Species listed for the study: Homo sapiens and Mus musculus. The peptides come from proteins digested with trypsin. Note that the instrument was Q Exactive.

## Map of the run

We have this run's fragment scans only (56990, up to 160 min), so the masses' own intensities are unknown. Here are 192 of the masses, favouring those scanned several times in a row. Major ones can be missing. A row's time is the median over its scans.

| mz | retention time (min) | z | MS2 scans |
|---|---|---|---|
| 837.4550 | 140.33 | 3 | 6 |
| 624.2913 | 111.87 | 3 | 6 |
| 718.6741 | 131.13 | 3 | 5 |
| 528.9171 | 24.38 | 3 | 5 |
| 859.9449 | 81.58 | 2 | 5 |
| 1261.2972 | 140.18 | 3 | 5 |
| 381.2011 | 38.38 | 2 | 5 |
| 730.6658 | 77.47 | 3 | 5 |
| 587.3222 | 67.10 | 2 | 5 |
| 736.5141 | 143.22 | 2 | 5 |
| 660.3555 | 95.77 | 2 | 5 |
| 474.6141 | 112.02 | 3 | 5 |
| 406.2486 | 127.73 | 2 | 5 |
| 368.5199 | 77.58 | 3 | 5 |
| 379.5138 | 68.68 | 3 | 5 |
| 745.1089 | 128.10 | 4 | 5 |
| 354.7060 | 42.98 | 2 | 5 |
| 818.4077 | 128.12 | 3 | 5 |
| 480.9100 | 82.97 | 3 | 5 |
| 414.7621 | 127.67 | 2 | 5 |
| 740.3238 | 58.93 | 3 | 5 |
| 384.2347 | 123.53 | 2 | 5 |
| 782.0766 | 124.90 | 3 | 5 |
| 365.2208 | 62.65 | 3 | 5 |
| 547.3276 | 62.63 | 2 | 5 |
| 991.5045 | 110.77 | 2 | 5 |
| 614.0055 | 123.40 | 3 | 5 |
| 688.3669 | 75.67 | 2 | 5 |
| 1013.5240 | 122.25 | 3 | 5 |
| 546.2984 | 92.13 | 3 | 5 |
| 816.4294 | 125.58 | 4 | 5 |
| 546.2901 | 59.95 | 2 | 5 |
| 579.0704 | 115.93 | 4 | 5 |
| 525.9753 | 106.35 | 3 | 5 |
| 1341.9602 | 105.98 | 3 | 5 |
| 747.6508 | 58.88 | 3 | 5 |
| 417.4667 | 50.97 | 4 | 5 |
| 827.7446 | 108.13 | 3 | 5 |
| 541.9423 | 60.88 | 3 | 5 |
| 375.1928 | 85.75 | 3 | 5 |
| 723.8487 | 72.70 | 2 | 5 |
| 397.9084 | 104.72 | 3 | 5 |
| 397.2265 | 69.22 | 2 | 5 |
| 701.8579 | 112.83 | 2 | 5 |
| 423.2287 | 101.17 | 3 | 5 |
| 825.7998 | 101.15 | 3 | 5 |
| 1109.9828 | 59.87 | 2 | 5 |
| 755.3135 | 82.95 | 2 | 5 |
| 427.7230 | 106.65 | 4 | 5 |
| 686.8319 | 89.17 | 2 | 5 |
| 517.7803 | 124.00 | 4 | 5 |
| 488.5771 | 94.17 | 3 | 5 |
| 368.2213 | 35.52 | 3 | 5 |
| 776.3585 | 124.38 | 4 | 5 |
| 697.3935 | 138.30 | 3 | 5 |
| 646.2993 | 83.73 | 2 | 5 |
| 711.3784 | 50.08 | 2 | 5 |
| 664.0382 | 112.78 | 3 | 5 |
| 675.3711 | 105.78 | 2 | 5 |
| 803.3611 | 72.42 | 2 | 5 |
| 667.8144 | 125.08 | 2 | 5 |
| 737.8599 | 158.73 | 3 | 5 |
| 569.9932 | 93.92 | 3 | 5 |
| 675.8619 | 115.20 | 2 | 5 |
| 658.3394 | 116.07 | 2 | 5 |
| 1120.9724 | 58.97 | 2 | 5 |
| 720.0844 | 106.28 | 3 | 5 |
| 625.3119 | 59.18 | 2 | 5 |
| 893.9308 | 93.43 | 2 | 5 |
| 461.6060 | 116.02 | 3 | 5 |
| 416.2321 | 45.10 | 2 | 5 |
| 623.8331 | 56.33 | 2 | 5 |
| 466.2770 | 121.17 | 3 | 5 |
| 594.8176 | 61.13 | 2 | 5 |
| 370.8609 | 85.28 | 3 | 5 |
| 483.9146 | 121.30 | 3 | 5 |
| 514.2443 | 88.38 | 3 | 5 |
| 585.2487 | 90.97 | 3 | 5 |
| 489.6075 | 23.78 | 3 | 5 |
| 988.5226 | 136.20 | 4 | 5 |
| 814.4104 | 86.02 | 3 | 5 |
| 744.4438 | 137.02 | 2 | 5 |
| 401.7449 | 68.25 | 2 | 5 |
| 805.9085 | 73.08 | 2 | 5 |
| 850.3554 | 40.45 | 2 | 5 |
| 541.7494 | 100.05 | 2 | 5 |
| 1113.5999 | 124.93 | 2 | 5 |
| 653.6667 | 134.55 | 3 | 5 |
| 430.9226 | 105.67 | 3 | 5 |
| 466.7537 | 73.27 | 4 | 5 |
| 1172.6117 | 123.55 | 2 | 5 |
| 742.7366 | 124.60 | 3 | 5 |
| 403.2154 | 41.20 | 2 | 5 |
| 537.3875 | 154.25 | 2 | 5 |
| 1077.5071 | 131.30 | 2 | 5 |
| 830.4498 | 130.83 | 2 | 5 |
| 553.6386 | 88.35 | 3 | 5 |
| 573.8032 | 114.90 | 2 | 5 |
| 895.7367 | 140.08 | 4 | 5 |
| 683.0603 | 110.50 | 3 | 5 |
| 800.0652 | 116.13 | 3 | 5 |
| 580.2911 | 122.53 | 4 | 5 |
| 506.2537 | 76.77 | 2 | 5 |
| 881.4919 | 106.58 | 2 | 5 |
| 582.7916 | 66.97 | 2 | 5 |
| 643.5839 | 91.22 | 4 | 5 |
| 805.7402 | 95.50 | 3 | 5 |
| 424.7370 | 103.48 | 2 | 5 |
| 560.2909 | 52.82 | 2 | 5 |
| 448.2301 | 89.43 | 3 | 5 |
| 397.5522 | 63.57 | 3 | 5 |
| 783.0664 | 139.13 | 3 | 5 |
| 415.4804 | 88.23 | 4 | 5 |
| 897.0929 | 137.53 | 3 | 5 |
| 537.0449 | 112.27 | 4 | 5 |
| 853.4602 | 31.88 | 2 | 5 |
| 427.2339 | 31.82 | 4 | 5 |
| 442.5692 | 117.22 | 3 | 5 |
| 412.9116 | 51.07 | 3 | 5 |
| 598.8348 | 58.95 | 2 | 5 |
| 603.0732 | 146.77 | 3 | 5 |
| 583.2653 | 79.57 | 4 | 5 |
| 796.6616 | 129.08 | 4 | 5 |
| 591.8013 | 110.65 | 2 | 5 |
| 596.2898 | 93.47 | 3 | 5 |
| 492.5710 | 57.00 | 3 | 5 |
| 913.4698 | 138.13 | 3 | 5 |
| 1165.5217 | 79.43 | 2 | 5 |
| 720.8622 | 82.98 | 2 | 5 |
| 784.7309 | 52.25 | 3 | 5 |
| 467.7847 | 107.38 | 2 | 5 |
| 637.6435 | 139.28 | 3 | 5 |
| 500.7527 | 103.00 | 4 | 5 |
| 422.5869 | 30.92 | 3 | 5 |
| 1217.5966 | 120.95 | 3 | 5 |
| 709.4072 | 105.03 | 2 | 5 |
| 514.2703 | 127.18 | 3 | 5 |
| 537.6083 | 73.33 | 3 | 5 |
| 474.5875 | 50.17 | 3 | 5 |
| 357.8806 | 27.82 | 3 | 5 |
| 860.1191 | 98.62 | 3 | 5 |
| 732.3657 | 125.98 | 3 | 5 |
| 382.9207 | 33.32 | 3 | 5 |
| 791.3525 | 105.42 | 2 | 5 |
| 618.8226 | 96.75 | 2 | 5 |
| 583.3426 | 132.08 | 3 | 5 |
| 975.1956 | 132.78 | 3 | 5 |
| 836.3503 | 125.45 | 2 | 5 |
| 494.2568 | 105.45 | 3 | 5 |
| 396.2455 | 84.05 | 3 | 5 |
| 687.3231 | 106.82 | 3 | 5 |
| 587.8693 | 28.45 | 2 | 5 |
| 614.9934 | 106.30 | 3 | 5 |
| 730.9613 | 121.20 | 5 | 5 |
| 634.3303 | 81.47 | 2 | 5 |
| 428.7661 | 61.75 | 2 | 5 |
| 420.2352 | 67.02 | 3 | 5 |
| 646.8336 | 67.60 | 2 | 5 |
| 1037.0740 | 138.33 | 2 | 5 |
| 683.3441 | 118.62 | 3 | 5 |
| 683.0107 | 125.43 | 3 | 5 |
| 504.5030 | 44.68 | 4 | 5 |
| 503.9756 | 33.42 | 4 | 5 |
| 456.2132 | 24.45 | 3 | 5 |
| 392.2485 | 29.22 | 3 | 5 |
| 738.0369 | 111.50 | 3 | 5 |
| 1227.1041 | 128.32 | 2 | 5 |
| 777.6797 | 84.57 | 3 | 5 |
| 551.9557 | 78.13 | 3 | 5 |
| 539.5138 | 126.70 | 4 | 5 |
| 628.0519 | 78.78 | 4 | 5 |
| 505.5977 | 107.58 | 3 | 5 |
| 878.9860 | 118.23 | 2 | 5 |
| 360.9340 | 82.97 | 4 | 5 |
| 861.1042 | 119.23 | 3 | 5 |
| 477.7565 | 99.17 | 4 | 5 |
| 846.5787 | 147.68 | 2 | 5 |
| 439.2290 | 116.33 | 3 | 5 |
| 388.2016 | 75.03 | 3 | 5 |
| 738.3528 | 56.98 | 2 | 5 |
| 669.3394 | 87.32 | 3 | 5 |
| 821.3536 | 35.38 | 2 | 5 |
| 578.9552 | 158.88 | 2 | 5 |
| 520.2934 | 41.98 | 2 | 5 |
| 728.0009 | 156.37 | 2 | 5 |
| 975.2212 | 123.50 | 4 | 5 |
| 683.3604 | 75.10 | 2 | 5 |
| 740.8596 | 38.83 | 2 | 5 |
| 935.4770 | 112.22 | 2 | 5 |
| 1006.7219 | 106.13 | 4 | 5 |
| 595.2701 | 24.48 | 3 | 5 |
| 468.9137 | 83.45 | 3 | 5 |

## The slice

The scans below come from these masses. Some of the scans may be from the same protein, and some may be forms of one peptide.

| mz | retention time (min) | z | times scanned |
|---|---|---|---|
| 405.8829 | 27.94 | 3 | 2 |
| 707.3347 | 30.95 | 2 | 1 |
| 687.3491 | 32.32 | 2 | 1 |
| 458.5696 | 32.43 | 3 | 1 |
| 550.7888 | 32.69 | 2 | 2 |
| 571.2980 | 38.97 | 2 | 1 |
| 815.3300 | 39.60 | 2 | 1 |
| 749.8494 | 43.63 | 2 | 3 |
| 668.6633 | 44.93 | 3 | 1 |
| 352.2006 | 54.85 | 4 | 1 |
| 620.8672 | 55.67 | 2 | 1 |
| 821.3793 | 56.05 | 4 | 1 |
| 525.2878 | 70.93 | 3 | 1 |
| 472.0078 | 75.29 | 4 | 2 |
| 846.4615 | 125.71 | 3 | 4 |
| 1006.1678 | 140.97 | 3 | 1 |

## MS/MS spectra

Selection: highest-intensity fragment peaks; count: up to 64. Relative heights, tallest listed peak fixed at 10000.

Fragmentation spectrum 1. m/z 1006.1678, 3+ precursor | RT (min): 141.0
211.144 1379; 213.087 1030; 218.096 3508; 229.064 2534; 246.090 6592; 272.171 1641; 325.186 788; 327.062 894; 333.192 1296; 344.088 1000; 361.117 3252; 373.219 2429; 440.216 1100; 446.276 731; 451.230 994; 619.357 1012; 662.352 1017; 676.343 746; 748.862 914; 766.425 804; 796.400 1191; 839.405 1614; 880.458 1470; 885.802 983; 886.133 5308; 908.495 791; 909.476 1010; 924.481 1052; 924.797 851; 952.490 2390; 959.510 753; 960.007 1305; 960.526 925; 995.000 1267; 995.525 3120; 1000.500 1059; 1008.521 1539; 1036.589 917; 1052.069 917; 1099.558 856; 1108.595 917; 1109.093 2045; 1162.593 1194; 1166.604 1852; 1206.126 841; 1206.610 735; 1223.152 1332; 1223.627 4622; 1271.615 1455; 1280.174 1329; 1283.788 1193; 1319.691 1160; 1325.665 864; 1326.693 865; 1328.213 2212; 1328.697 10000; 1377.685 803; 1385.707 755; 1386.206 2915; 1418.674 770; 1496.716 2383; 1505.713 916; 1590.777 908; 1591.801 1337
Match: NMDPLNDNIATLLHQ[Deamidated]SSDKFVSELWK
P(correct): 0.95
Fragment matches: 1328.697 y23++, 246.090 b2, 886.133 y23+++, 1223.627 y21++, 218.096 a2, 361.117 b3, 995.525 y17++, 1386.206 y24++, 229.064 b2-NH3, 1109.093 y19++, 1166.604 y20++, 211.144 internal-PL, 1591.801 y13, 1280.174 y22++, 960.007 y16++, 333.192 y2, 796.400 y13++, 1319.691 y23-H2O++, 440.216 internal-DPLN, 1000.500 prec-NH3+++, 924.481 y24+++, 213.087 internal-DP, 662.352 y5, 909.476 y15++, 344.088 b3-NH3, 1036.589 y8, 1052.069 y18++, 1325.665 y11, 1377.685 y24-NH3++, 908.495 y7, 446.276 y3

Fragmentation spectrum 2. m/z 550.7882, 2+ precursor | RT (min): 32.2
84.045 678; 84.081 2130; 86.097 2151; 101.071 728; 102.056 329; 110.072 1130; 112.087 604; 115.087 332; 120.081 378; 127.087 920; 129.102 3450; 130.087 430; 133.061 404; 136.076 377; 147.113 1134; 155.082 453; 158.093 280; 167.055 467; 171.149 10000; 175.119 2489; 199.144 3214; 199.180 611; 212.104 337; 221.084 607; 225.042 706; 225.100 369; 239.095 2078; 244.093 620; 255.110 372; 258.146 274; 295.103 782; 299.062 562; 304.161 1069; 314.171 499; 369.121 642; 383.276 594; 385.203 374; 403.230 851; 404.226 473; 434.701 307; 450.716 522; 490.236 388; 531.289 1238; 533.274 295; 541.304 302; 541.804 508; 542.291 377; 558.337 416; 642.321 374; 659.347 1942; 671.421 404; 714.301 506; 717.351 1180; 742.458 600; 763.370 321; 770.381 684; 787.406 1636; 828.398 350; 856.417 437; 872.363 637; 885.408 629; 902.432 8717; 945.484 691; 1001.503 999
Match: VVDQQQVER
P(correct): 0.99
Fragment matches: 171.149 a2, 902.432 y7, 199.144 b2, 175.119 y1, 659.347 y5, 787.406 y6, 531.289 y4, 304.161 y2, 1001.503 y8, 403.230 y3, 101.071 immonium Q, 770.381 y6-NH3, 84.045 immonium E-H2O, 885.408 y7-NH3, 244.093 internal-DQ, 112.087 immonium R-NH3, 314.171 b3, 385.203 y6-H2O++, 642.321 y5-NH3, 102.056 immonium E, 158.093 y1-NH3

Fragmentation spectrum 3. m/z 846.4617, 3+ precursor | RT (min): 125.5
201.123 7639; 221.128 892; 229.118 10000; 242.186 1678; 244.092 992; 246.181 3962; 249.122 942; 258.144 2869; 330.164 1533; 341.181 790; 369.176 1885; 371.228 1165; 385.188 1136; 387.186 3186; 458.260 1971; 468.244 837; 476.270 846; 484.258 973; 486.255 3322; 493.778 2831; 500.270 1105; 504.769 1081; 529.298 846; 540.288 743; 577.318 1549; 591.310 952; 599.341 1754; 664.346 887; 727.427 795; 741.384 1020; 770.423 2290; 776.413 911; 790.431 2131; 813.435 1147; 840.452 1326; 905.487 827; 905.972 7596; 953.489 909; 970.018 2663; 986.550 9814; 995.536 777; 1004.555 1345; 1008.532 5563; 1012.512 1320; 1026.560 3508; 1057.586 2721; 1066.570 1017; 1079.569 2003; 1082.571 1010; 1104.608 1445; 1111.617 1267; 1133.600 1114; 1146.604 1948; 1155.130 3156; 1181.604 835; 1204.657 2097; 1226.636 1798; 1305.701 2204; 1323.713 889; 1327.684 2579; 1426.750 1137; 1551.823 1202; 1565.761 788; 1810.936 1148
Match: no confident match

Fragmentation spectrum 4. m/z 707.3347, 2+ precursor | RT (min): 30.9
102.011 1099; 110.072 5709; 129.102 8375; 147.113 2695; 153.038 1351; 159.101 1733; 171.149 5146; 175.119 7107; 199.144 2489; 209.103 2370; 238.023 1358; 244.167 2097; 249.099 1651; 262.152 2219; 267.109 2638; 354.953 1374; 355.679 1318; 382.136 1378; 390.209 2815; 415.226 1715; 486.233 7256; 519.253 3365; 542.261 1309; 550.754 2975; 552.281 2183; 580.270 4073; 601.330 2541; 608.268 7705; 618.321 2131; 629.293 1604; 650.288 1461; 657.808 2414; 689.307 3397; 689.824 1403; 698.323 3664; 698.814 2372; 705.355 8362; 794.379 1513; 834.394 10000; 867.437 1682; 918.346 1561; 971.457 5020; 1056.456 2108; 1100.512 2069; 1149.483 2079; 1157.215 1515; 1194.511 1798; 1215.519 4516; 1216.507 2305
Match: VVDEHESVEQSR
P(correct): 0.99
Fragment matches: 834.394 y7, 705.355 y6, 608.268 y10++, 486.233 y8++, 175.119 y1, 110.072 immonium H, 171.149 a2, 971.457 y8, 1215.519 y10, 580.270 b5, 698.323 prec-H2O++, 519.253 y4, 550.754 y9++, 390.209 y3, 267.109 internal-EH, 199.144 b2, 657.808 y11++, 698.814 prec-NH3++, 262.152 y2, 552.281 a5, 618.321 y5, 249.099 internal-EH-H2O, 382.136 internal-DEH

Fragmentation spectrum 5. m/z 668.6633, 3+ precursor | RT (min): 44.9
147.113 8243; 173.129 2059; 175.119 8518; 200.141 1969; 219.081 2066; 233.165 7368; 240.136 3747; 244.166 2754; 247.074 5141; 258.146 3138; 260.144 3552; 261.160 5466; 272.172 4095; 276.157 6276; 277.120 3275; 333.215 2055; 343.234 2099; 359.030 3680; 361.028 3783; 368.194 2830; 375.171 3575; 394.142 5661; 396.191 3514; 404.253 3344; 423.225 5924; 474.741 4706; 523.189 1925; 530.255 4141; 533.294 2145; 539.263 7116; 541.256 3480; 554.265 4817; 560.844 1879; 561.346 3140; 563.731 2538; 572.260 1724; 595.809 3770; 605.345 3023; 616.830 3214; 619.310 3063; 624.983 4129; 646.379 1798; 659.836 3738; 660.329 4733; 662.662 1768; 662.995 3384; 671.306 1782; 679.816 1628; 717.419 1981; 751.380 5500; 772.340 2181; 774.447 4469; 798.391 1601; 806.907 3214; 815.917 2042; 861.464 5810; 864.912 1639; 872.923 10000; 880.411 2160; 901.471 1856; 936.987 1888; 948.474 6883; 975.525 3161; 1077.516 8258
Match: MKDQGPDKENSGAIEASVK
P(correct): 0.99
Fragment matches: 872.923 y17++, 147.113 y1, 861.464 y9, 751.380 y15++, 774.447 y8, 624.983 y18+++, 375.171 b3, 260.144 b2, 662.995 prec-NH3+++, 404.253 y4, 616.830 y12++, 806.907 y16-NH3++, 975.525 y10, 258.146 y5-H2O++, 772.340 b7, 533.294 y5, 333.215 y3, 717.419 y7, 936.987 y18++, 646.379 y6, 671.306 internal-PDKENS, 662.662 prec-H2O+++, 572.260 b10++, 679.816 b13++

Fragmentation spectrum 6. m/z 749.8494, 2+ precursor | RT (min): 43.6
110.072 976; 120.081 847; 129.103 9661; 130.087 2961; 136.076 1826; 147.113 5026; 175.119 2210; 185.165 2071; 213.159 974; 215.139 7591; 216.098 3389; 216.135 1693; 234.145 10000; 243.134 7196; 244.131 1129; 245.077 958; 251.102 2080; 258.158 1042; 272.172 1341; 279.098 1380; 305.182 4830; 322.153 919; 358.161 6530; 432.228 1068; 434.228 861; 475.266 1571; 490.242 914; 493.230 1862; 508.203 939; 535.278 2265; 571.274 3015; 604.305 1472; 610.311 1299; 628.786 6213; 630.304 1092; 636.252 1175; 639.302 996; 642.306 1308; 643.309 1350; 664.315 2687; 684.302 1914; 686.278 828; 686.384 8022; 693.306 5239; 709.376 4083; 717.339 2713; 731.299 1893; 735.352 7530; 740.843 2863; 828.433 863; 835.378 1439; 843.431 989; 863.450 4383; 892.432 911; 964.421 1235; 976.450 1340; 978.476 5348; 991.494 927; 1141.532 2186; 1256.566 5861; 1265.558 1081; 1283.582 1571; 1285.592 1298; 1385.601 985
Match: LEDYDKAETEASK
P(correct): 0.99
Fragment matches: 234.145 y2, 129.103 y1-H2O, 215.139 a2, 735.352 y7, 243.134 b2, 358.161 b3, 628.786 y11++, 1256.566 y11, 978.476 y9, 693.306 y12++, 147.113 y1, 305.182 y3, 863.450 y8, 571.274 y10++, 130.087 y1-NH3, 740.843 prec-H2O++, 717.339 y7-H2O, 664.315 y6, 535.278 y5, 1141.532 y10, 251.102 internal-DY-CO, 684.302 y12-H2O++, 136.076 immonium Y, 216.135 y2-H2O, 835.378 b7, 279.098 internal-DY, 964.421 b8, 636.252 b5, 244.131 internal-DK, 1265.558 b11, 432.228 y8++, 1385.601 y12, 245.077 internal-ED, 434.228 y4

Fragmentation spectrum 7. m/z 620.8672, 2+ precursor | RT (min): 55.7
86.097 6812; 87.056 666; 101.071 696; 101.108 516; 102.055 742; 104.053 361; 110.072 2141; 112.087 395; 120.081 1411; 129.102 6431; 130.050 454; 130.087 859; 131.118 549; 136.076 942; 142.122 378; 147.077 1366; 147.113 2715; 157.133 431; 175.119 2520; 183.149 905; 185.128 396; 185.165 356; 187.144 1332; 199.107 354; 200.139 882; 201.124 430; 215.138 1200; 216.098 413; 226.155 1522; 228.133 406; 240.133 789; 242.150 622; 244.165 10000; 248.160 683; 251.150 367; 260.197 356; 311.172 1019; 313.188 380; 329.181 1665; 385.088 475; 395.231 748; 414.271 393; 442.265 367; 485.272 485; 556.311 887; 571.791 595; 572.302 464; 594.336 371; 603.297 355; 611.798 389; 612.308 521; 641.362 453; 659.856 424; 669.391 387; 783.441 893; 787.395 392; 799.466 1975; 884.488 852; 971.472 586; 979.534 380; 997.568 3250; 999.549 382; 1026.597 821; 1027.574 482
Match: VQTLSNQPLLK
P(correct): 0.35
Fragment matches: 86.097 immonium L/I, 129.102 y1-H2O, 147.113 y1, 799.466 y7, 329.181 b3, 311.172 b3-H2O, 200.139 a2, 130.087 y1-NH3, 101.071 immonium Q, 87.056 immonium N, 101.108 immonium K, 228.133 b2, 414.271 a4, 442.265 b4, 260.197 y2

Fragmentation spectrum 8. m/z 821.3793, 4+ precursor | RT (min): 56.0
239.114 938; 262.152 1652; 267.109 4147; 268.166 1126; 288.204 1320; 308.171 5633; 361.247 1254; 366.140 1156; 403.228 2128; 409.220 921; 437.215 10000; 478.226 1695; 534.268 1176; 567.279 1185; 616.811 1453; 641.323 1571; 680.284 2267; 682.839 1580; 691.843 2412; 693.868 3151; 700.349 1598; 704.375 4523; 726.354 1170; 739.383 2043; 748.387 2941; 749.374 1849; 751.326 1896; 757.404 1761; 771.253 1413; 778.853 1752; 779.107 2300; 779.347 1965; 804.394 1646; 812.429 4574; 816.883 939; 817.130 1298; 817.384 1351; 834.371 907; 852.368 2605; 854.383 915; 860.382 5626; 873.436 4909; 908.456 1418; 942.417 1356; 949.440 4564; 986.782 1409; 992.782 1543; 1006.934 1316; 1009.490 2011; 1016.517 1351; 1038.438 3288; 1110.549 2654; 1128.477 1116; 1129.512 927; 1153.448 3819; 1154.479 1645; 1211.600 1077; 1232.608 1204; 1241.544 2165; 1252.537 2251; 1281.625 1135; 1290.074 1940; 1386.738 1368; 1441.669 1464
Match: VAHEPVAPPEDKESESEAKVDGETASDSESR
P(correct): 0.99
Fragment matches: 437.215 b4, 308.171 b3, 860.382 y24+++, 949.440 y27+++, 704.375 b7, 267.109 internal-HE, 1153.448 y11, 1038.438 y10, 852.368 y8, 691.843 b13-NH3++, 779.107 y29++++ M+1, 680.284 y6, 1252.537 y12, 1241.544 y23++, 1290.074 y24++, 751.326 y7, 778.853 y29++++, 478.226 y4, 262.152 y2, 700.349 b13++, 942.417 y18++, 817.384 prec-NH3++++ M+1, 1006.934 y19++, 817.130 prec-NH3++++, 567.279 internal-PPEDK, 534.268 b5, 268.166 internal-PVA, 1128.477 y21++, 816.883 prec-H2O++++, 239.114 internal-HE-CO, 409.220 a4, 834.371 y16++
Further peaks fit a co-eluting peptide: TTDDTTTDNYIAQGK [z=2] - 403.228 y4, 908.456 y8, 1110.549 y10, 1211.600 y11

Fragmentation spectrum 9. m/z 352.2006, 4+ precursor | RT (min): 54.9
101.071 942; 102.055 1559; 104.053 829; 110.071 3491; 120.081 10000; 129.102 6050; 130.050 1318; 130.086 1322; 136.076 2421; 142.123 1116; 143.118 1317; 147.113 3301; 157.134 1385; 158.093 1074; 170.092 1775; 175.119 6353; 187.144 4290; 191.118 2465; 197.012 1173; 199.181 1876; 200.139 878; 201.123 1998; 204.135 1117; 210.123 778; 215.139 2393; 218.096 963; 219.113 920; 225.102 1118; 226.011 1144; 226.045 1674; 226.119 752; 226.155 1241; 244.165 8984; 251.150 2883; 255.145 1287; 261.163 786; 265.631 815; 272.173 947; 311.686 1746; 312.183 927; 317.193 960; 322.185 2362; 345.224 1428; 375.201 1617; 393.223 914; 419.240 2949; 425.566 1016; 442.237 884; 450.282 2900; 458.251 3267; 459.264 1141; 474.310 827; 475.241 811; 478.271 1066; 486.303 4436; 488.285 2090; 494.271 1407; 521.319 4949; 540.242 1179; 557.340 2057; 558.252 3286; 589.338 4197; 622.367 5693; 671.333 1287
Match: IGDKEGALTAFRK
P(correct): 0.90
Fragment matches: 120.081 immonium F, 129.102 y1-H2O, 622.367 y5, 521.319 y4, 147.113 y1, 450.282 y3, 311.686 y5++, 102.055 immonium E, 130.086 y1-NH3, 143.118 a2, 671.333 b7, 261.163 y4++

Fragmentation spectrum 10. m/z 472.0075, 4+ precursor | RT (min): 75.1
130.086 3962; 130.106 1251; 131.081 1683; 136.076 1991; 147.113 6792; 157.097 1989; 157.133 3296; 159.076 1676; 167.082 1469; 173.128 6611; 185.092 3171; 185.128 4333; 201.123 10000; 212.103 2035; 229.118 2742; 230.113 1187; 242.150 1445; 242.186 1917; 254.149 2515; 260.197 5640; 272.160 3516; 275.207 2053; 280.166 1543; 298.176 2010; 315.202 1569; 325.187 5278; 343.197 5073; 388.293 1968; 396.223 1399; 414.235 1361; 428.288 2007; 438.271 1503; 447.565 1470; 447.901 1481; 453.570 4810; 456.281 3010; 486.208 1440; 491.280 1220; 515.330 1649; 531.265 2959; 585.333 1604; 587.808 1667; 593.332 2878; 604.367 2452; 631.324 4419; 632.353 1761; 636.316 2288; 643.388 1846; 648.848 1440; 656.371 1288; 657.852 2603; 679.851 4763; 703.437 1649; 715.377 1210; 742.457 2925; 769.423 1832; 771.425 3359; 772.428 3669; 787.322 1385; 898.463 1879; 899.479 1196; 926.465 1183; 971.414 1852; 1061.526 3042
Match: LASALAPSIYEHEDIKK
P(correct): 0.99
Fragment matches: 201.123 internal-SI, 147.113 y1, 173.128 internal-SI-CO, 325.187 b4-H2O, 343.197 b4, 453.570 y11+++, 679.851 y11++, 631.324 y10++, 185.128 b2, 130.086 y1-NH3, 272.160 b3, 157.133 a2, 185.092 internal-PS, 1061.526 y8, 456.281 b5, 531.265 y8++, 229.118 internal-DI, 254.149 b3-H2O, 275.207 y2, 212.103 internal-ASA-H2O, 298.176 internal-PSI, 428.288 a5, 136.076 immonium Y, 157.097 internal-PS-CO, 388.293 y3, 242.186 internal-IK, 898.463 y7, 769.423 y6, 131.081 internal-AS-CO, 159.076 internal-AS, 587.808 y9++, 315.202 a4, 280.166 internal-PSI-H2O, 438.271 b5-H2O, 167.082 internal-PS-H2O, 230.113 internal-ASA

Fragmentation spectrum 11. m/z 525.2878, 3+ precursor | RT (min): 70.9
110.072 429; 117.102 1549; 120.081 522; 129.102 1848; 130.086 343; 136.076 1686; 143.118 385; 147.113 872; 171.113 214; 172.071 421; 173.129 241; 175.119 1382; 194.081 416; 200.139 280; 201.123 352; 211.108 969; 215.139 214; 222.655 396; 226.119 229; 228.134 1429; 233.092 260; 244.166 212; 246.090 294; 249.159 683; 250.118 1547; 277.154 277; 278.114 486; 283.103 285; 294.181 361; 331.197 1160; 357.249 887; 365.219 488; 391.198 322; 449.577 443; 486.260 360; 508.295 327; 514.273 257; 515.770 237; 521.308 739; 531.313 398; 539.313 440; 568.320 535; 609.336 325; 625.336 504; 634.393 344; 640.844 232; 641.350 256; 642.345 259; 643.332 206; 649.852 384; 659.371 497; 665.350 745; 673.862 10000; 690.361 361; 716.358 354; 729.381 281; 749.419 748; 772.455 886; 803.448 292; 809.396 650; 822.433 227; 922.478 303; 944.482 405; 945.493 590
Match: VQPGDRVNVTGIYR
P(correct): 0.99
Fragment matches: 673.862 y12++, 136.076 immonium Y, 228.134 b2, 175.119 y1, 211.108 b2-NH3, 665.350 y12-NH3++, 249.159 internal-IY-CO, 625.336 y11++, 449.577 y12+++, 539.313 y9++, 143.118 internal-GI-CO, 201.123 internal-VT, 609.336 y5, 729.381 y13-NH3++, 200.139 a2, 277.154 internal-IY, 173.129 internal-VT-CO, 226.119 internal-QP, 171.113 internal-GI
Further peaks fit a co-eluting peptide: NGQDLGVAFK [z=2] - 147.113 y1, 172.071 b2, 294.181 y2, 365.219 y3, 521.308 y5, 634.393 y6, 749.419 y7

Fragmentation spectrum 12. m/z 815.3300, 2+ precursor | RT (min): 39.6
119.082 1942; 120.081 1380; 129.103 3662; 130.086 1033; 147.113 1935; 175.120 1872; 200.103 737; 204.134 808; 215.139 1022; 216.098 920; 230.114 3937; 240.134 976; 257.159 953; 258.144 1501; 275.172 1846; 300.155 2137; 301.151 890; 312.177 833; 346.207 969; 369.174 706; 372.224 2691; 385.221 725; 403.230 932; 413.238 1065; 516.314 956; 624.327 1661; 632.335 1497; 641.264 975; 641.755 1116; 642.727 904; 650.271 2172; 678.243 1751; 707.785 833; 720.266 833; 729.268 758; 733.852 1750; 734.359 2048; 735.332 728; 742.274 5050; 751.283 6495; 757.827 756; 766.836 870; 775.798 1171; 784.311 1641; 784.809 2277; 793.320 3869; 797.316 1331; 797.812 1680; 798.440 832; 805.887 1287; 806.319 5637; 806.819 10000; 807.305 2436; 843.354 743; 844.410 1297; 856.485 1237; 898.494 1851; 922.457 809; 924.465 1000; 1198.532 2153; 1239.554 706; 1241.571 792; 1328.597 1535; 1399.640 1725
Match: NTDQASMPDNTAAQK, carrying a calcium ion in place of two protons (+37.947 Da) at an undetermined site
P(correct): 0.40
Fragment matches: 806.819 prec-NH3++, 806.319 prec-H2O++, 129.103 y1-H2O, 147.113 y1, 275.172 y2, 258.144 y2-NH3, 632.335 y6, 844.410 y8, 130.086 y1-NH3, 346.207 y3, 257.159 y2-H2O, 216.098 b2, 707.785 y13++

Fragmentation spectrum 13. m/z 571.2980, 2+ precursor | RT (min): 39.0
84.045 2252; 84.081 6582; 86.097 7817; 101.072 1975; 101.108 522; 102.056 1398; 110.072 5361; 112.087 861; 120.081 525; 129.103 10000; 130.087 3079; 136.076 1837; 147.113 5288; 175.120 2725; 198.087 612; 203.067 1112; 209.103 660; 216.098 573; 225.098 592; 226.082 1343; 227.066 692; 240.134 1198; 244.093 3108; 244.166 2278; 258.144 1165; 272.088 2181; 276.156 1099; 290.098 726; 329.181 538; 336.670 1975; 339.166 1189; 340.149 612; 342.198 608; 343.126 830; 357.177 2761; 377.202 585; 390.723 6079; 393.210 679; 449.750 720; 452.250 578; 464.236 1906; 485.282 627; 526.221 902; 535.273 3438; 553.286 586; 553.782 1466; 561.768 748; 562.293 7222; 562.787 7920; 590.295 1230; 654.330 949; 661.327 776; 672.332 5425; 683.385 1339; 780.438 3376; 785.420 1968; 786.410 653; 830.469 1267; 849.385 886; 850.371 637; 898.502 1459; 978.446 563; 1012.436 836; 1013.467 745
Match: QDLIHASTEK
P(correct): 0.99
Fragment matches: 129.103 y1-H2O, 562.787 prec-NH3++, 86.097 immonium L/I, 562.293 prec-H2O++, 84.081 immonium K-NH3, 672.332 y6, 110.072 immonium H, 147.113 y1, 535.273 y5, 244.093 b2, 130.087 y1-NH3, 357.177 b3, 84.045 immonium E-H2O, 101.072 a1, 336.670 y6++, 785.420 y7, 464.236 y4, 898.502 y8, 102.056 immonium E, 226.082 b2-H2O, 590.295 b5-NH3, 339.166 b3-H2O, 258.144 y2-H2O, 276.156 y2, 661.327 b6-NH3, 449.750 y8++, 227.066 b2-NH3, 393.210 y7++, 209.103 internal-HA, 340.149 b3-NH3, 377.202 y3, 452.250 b4-H2O, 216.098 a2, 978.446 b9-NH3, 329.181 a3, 101.108 immonium K

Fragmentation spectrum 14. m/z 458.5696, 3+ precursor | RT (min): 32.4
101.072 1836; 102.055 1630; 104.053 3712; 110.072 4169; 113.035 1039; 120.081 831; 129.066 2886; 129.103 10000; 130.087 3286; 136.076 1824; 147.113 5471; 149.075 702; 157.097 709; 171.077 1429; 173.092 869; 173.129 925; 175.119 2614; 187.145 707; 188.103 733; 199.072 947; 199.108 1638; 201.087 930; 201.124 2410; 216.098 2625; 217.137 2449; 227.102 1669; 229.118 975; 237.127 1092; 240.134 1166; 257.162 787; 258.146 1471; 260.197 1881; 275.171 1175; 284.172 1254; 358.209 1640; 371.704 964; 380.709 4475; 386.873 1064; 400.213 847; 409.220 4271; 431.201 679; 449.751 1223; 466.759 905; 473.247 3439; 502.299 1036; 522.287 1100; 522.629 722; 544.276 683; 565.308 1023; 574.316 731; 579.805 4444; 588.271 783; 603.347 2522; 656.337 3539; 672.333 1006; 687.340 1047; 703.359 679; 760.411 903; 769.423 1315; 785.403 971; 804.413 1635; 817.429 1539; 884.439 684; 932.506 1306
Match: TNPEKTEDALQK
P(correct): 0.99
Fragment matches: 129.103 y1-H2O, 147.113 y1, 579.805 y10++, 130.087 y1-NH3, 216.098 b2, 101.072 immonium Q, 804.413 y7, 102.055 immonium E, 258.146 y2-NH3, 932.506 y8, 275.171 y2, 386.873 y10+++, 199.072 b2-NH3, 466.759 y8++, 257.162 y2-H2O, 188.103 a2, 574.316 y5, 703.359 y6

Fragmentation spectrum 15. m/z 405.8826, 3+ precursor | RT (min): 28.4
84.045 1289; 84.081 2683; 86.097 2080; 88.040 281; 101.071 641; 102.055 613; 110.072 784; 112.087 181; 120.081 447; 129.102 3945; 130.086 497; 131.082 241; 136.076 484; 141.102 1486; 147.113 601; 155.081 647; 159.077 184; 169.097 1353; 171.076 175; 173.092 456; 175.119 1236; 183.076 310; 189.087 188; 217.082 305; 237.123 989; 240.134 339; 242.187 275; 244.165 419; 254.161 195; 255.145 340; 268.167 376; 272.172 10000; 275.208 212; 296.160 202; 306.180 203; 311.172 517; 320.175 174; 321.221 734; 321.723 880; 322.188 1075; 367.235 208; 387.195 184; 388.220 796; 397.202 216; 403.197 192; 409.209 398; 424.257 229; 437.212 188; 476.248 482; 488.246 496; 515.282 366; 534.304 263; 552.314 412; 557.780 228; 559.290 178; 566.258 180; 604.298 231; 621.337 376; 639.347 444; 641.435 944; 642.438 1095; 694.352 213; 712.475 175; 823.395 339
Match: EALKQSATDPR
P(correct): 0.99
Fragment matches: 272.172 y2, 84.081 immonium K-NH3, 86.097 immonium L/I, 84.045 immonium E-H2O, 175.119 y1, 101.071 immonium Q, 102.055 a1, 488.246 y4, 173.092 a2, 639.347 b6-H2O, 552.314 b5-H2O, 255.145 y2-NH3, 183.076 b2-H2O, 88.040 immonium D, 424.257 b4-H2O, 296.160 b3-H2O, 254.161 y2-H2O, 387.195 y3, 112.087 immonium R-NH3, 559.290 y5, 320.175 b6-H2O++

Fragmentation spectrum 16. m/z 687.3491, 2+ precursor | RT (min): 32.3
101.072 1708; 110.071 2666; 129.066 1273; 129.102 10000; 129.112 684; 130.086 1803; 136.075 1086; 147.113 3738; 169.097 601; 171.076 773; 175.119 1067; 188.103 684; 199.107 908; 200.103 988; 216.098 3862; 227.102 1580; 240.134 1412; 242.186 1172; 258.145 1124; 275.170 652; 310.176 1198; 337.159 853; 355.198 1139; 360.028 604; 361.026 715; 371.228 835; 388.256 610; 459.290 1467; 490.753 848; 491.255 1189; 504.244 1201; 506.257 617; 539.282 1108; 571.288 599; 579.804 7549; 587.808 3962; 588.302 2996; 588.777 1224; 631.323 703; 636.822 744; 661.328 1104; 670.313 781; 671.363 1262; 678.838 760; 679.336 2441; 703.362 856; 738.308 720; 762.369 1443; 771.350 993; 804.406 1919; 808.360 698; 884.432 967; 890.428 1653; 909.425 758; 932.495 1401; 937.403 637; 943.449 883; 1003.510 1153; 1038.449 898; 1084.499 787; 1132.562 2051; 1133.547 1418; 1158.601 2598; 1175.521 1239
Same neutral mass as scan 14, in a different charge state and at about the same time. The peaks in common include scan 14's b2, y1, y2, y6, y7, y8 and y10++.
Match: TNPEKTEDALQK
P(correct): 0.99
Fragment matches: 129.102 y1-H2O, 579.804 y10++, 216.098 b2, 147.113 y1, 1158.601 y10, 804.406 y7, 130.086 y1-NH3, 101.072 immonium Q, 459.290 y4, 932.495 y8, 355.198 internal-PEK, 258.145 y2-NH3, 703.362 y6, 371.228 y3-NH3, 678.838 prec-NH3++, 636.822 y11++, 188.103 a2, 275.170 y2, 388.256 y3, 571.288 y10-NH3++
Further peaks fit a co-eluting peptide: LKEIQTTQQER [z=2] - 175.119 y1, 242.186 b2, 661.328 y5, 762.369 y6, 890.428 y7, 1003.510 y8, 1132.562 y9

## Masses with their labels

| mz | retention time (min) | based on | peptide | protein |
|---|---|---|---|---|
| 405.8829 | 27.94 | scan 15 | EALKQSATDPR | MCM4 |
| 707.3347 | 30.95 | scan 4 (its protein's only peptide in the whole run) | VVDEHESVEQSR | USP32 (rests on one peptide) |
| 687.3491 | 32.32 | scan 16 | TNPEKTEDALQK | CARMIL1 |
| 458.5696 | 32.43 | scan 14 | TNPEKTEDALQK | CARMIL1 |
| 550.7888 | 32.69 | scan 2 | VVDQQQVER | ATRX |
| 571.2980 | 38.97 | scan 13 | QDLIHASTEK | CARMIL1 |
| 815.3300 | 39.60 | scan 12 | NTDQASMPDNTAAQK and a calcium ion in place of two protons (+37.947 Da), position not fixed by the fragments (only a guess) | MYH9 (or a close relative), if the peptide is right |
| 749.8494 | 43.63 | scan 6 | LEDYDKAETEASK | UNC45A |
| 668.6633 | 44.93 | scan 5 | MKDQGPDKENSGAIEASVK | VIRMA |
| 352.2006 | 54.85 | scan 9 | IGDKEGALTAFRK | PSMD6 |
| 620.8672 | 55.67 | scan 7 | VQTLSNQPLLK (only a guess) | - |
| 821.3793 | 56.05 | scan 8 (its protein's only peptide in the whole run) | VAHEPVAPPEDKESESEAKVDGETASDSESR | CDS2 (rests on one peptide) |
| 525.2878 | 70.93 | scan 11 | VQPGDRVNVTGIYR | MCM4 |
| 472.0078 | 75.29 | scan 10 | LASALAPSIYEHEDIKK | MCM4 |
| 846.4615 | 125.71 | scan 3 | unassigned | - |
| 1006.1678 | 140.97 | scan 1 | NMDPLNDNIATLLHQ[Deamidated]SSDKFVSELWK | MYH9 |

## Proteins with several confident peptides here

- Scans 10, 11 and 15: 3 peptides of DNA replication licensing factor MCM4 (MCM4, P33991). These scans cover residues 382-395, 462-478 and 767-777 of its 863 residues.
- Scans 13, 14 and 16: 2 peptides of F-actin-uncapping protein LRRC16A (CARMIL1, Q5VZK9). These scans cover residues 645-656 and 801-810 of its 1371 residues.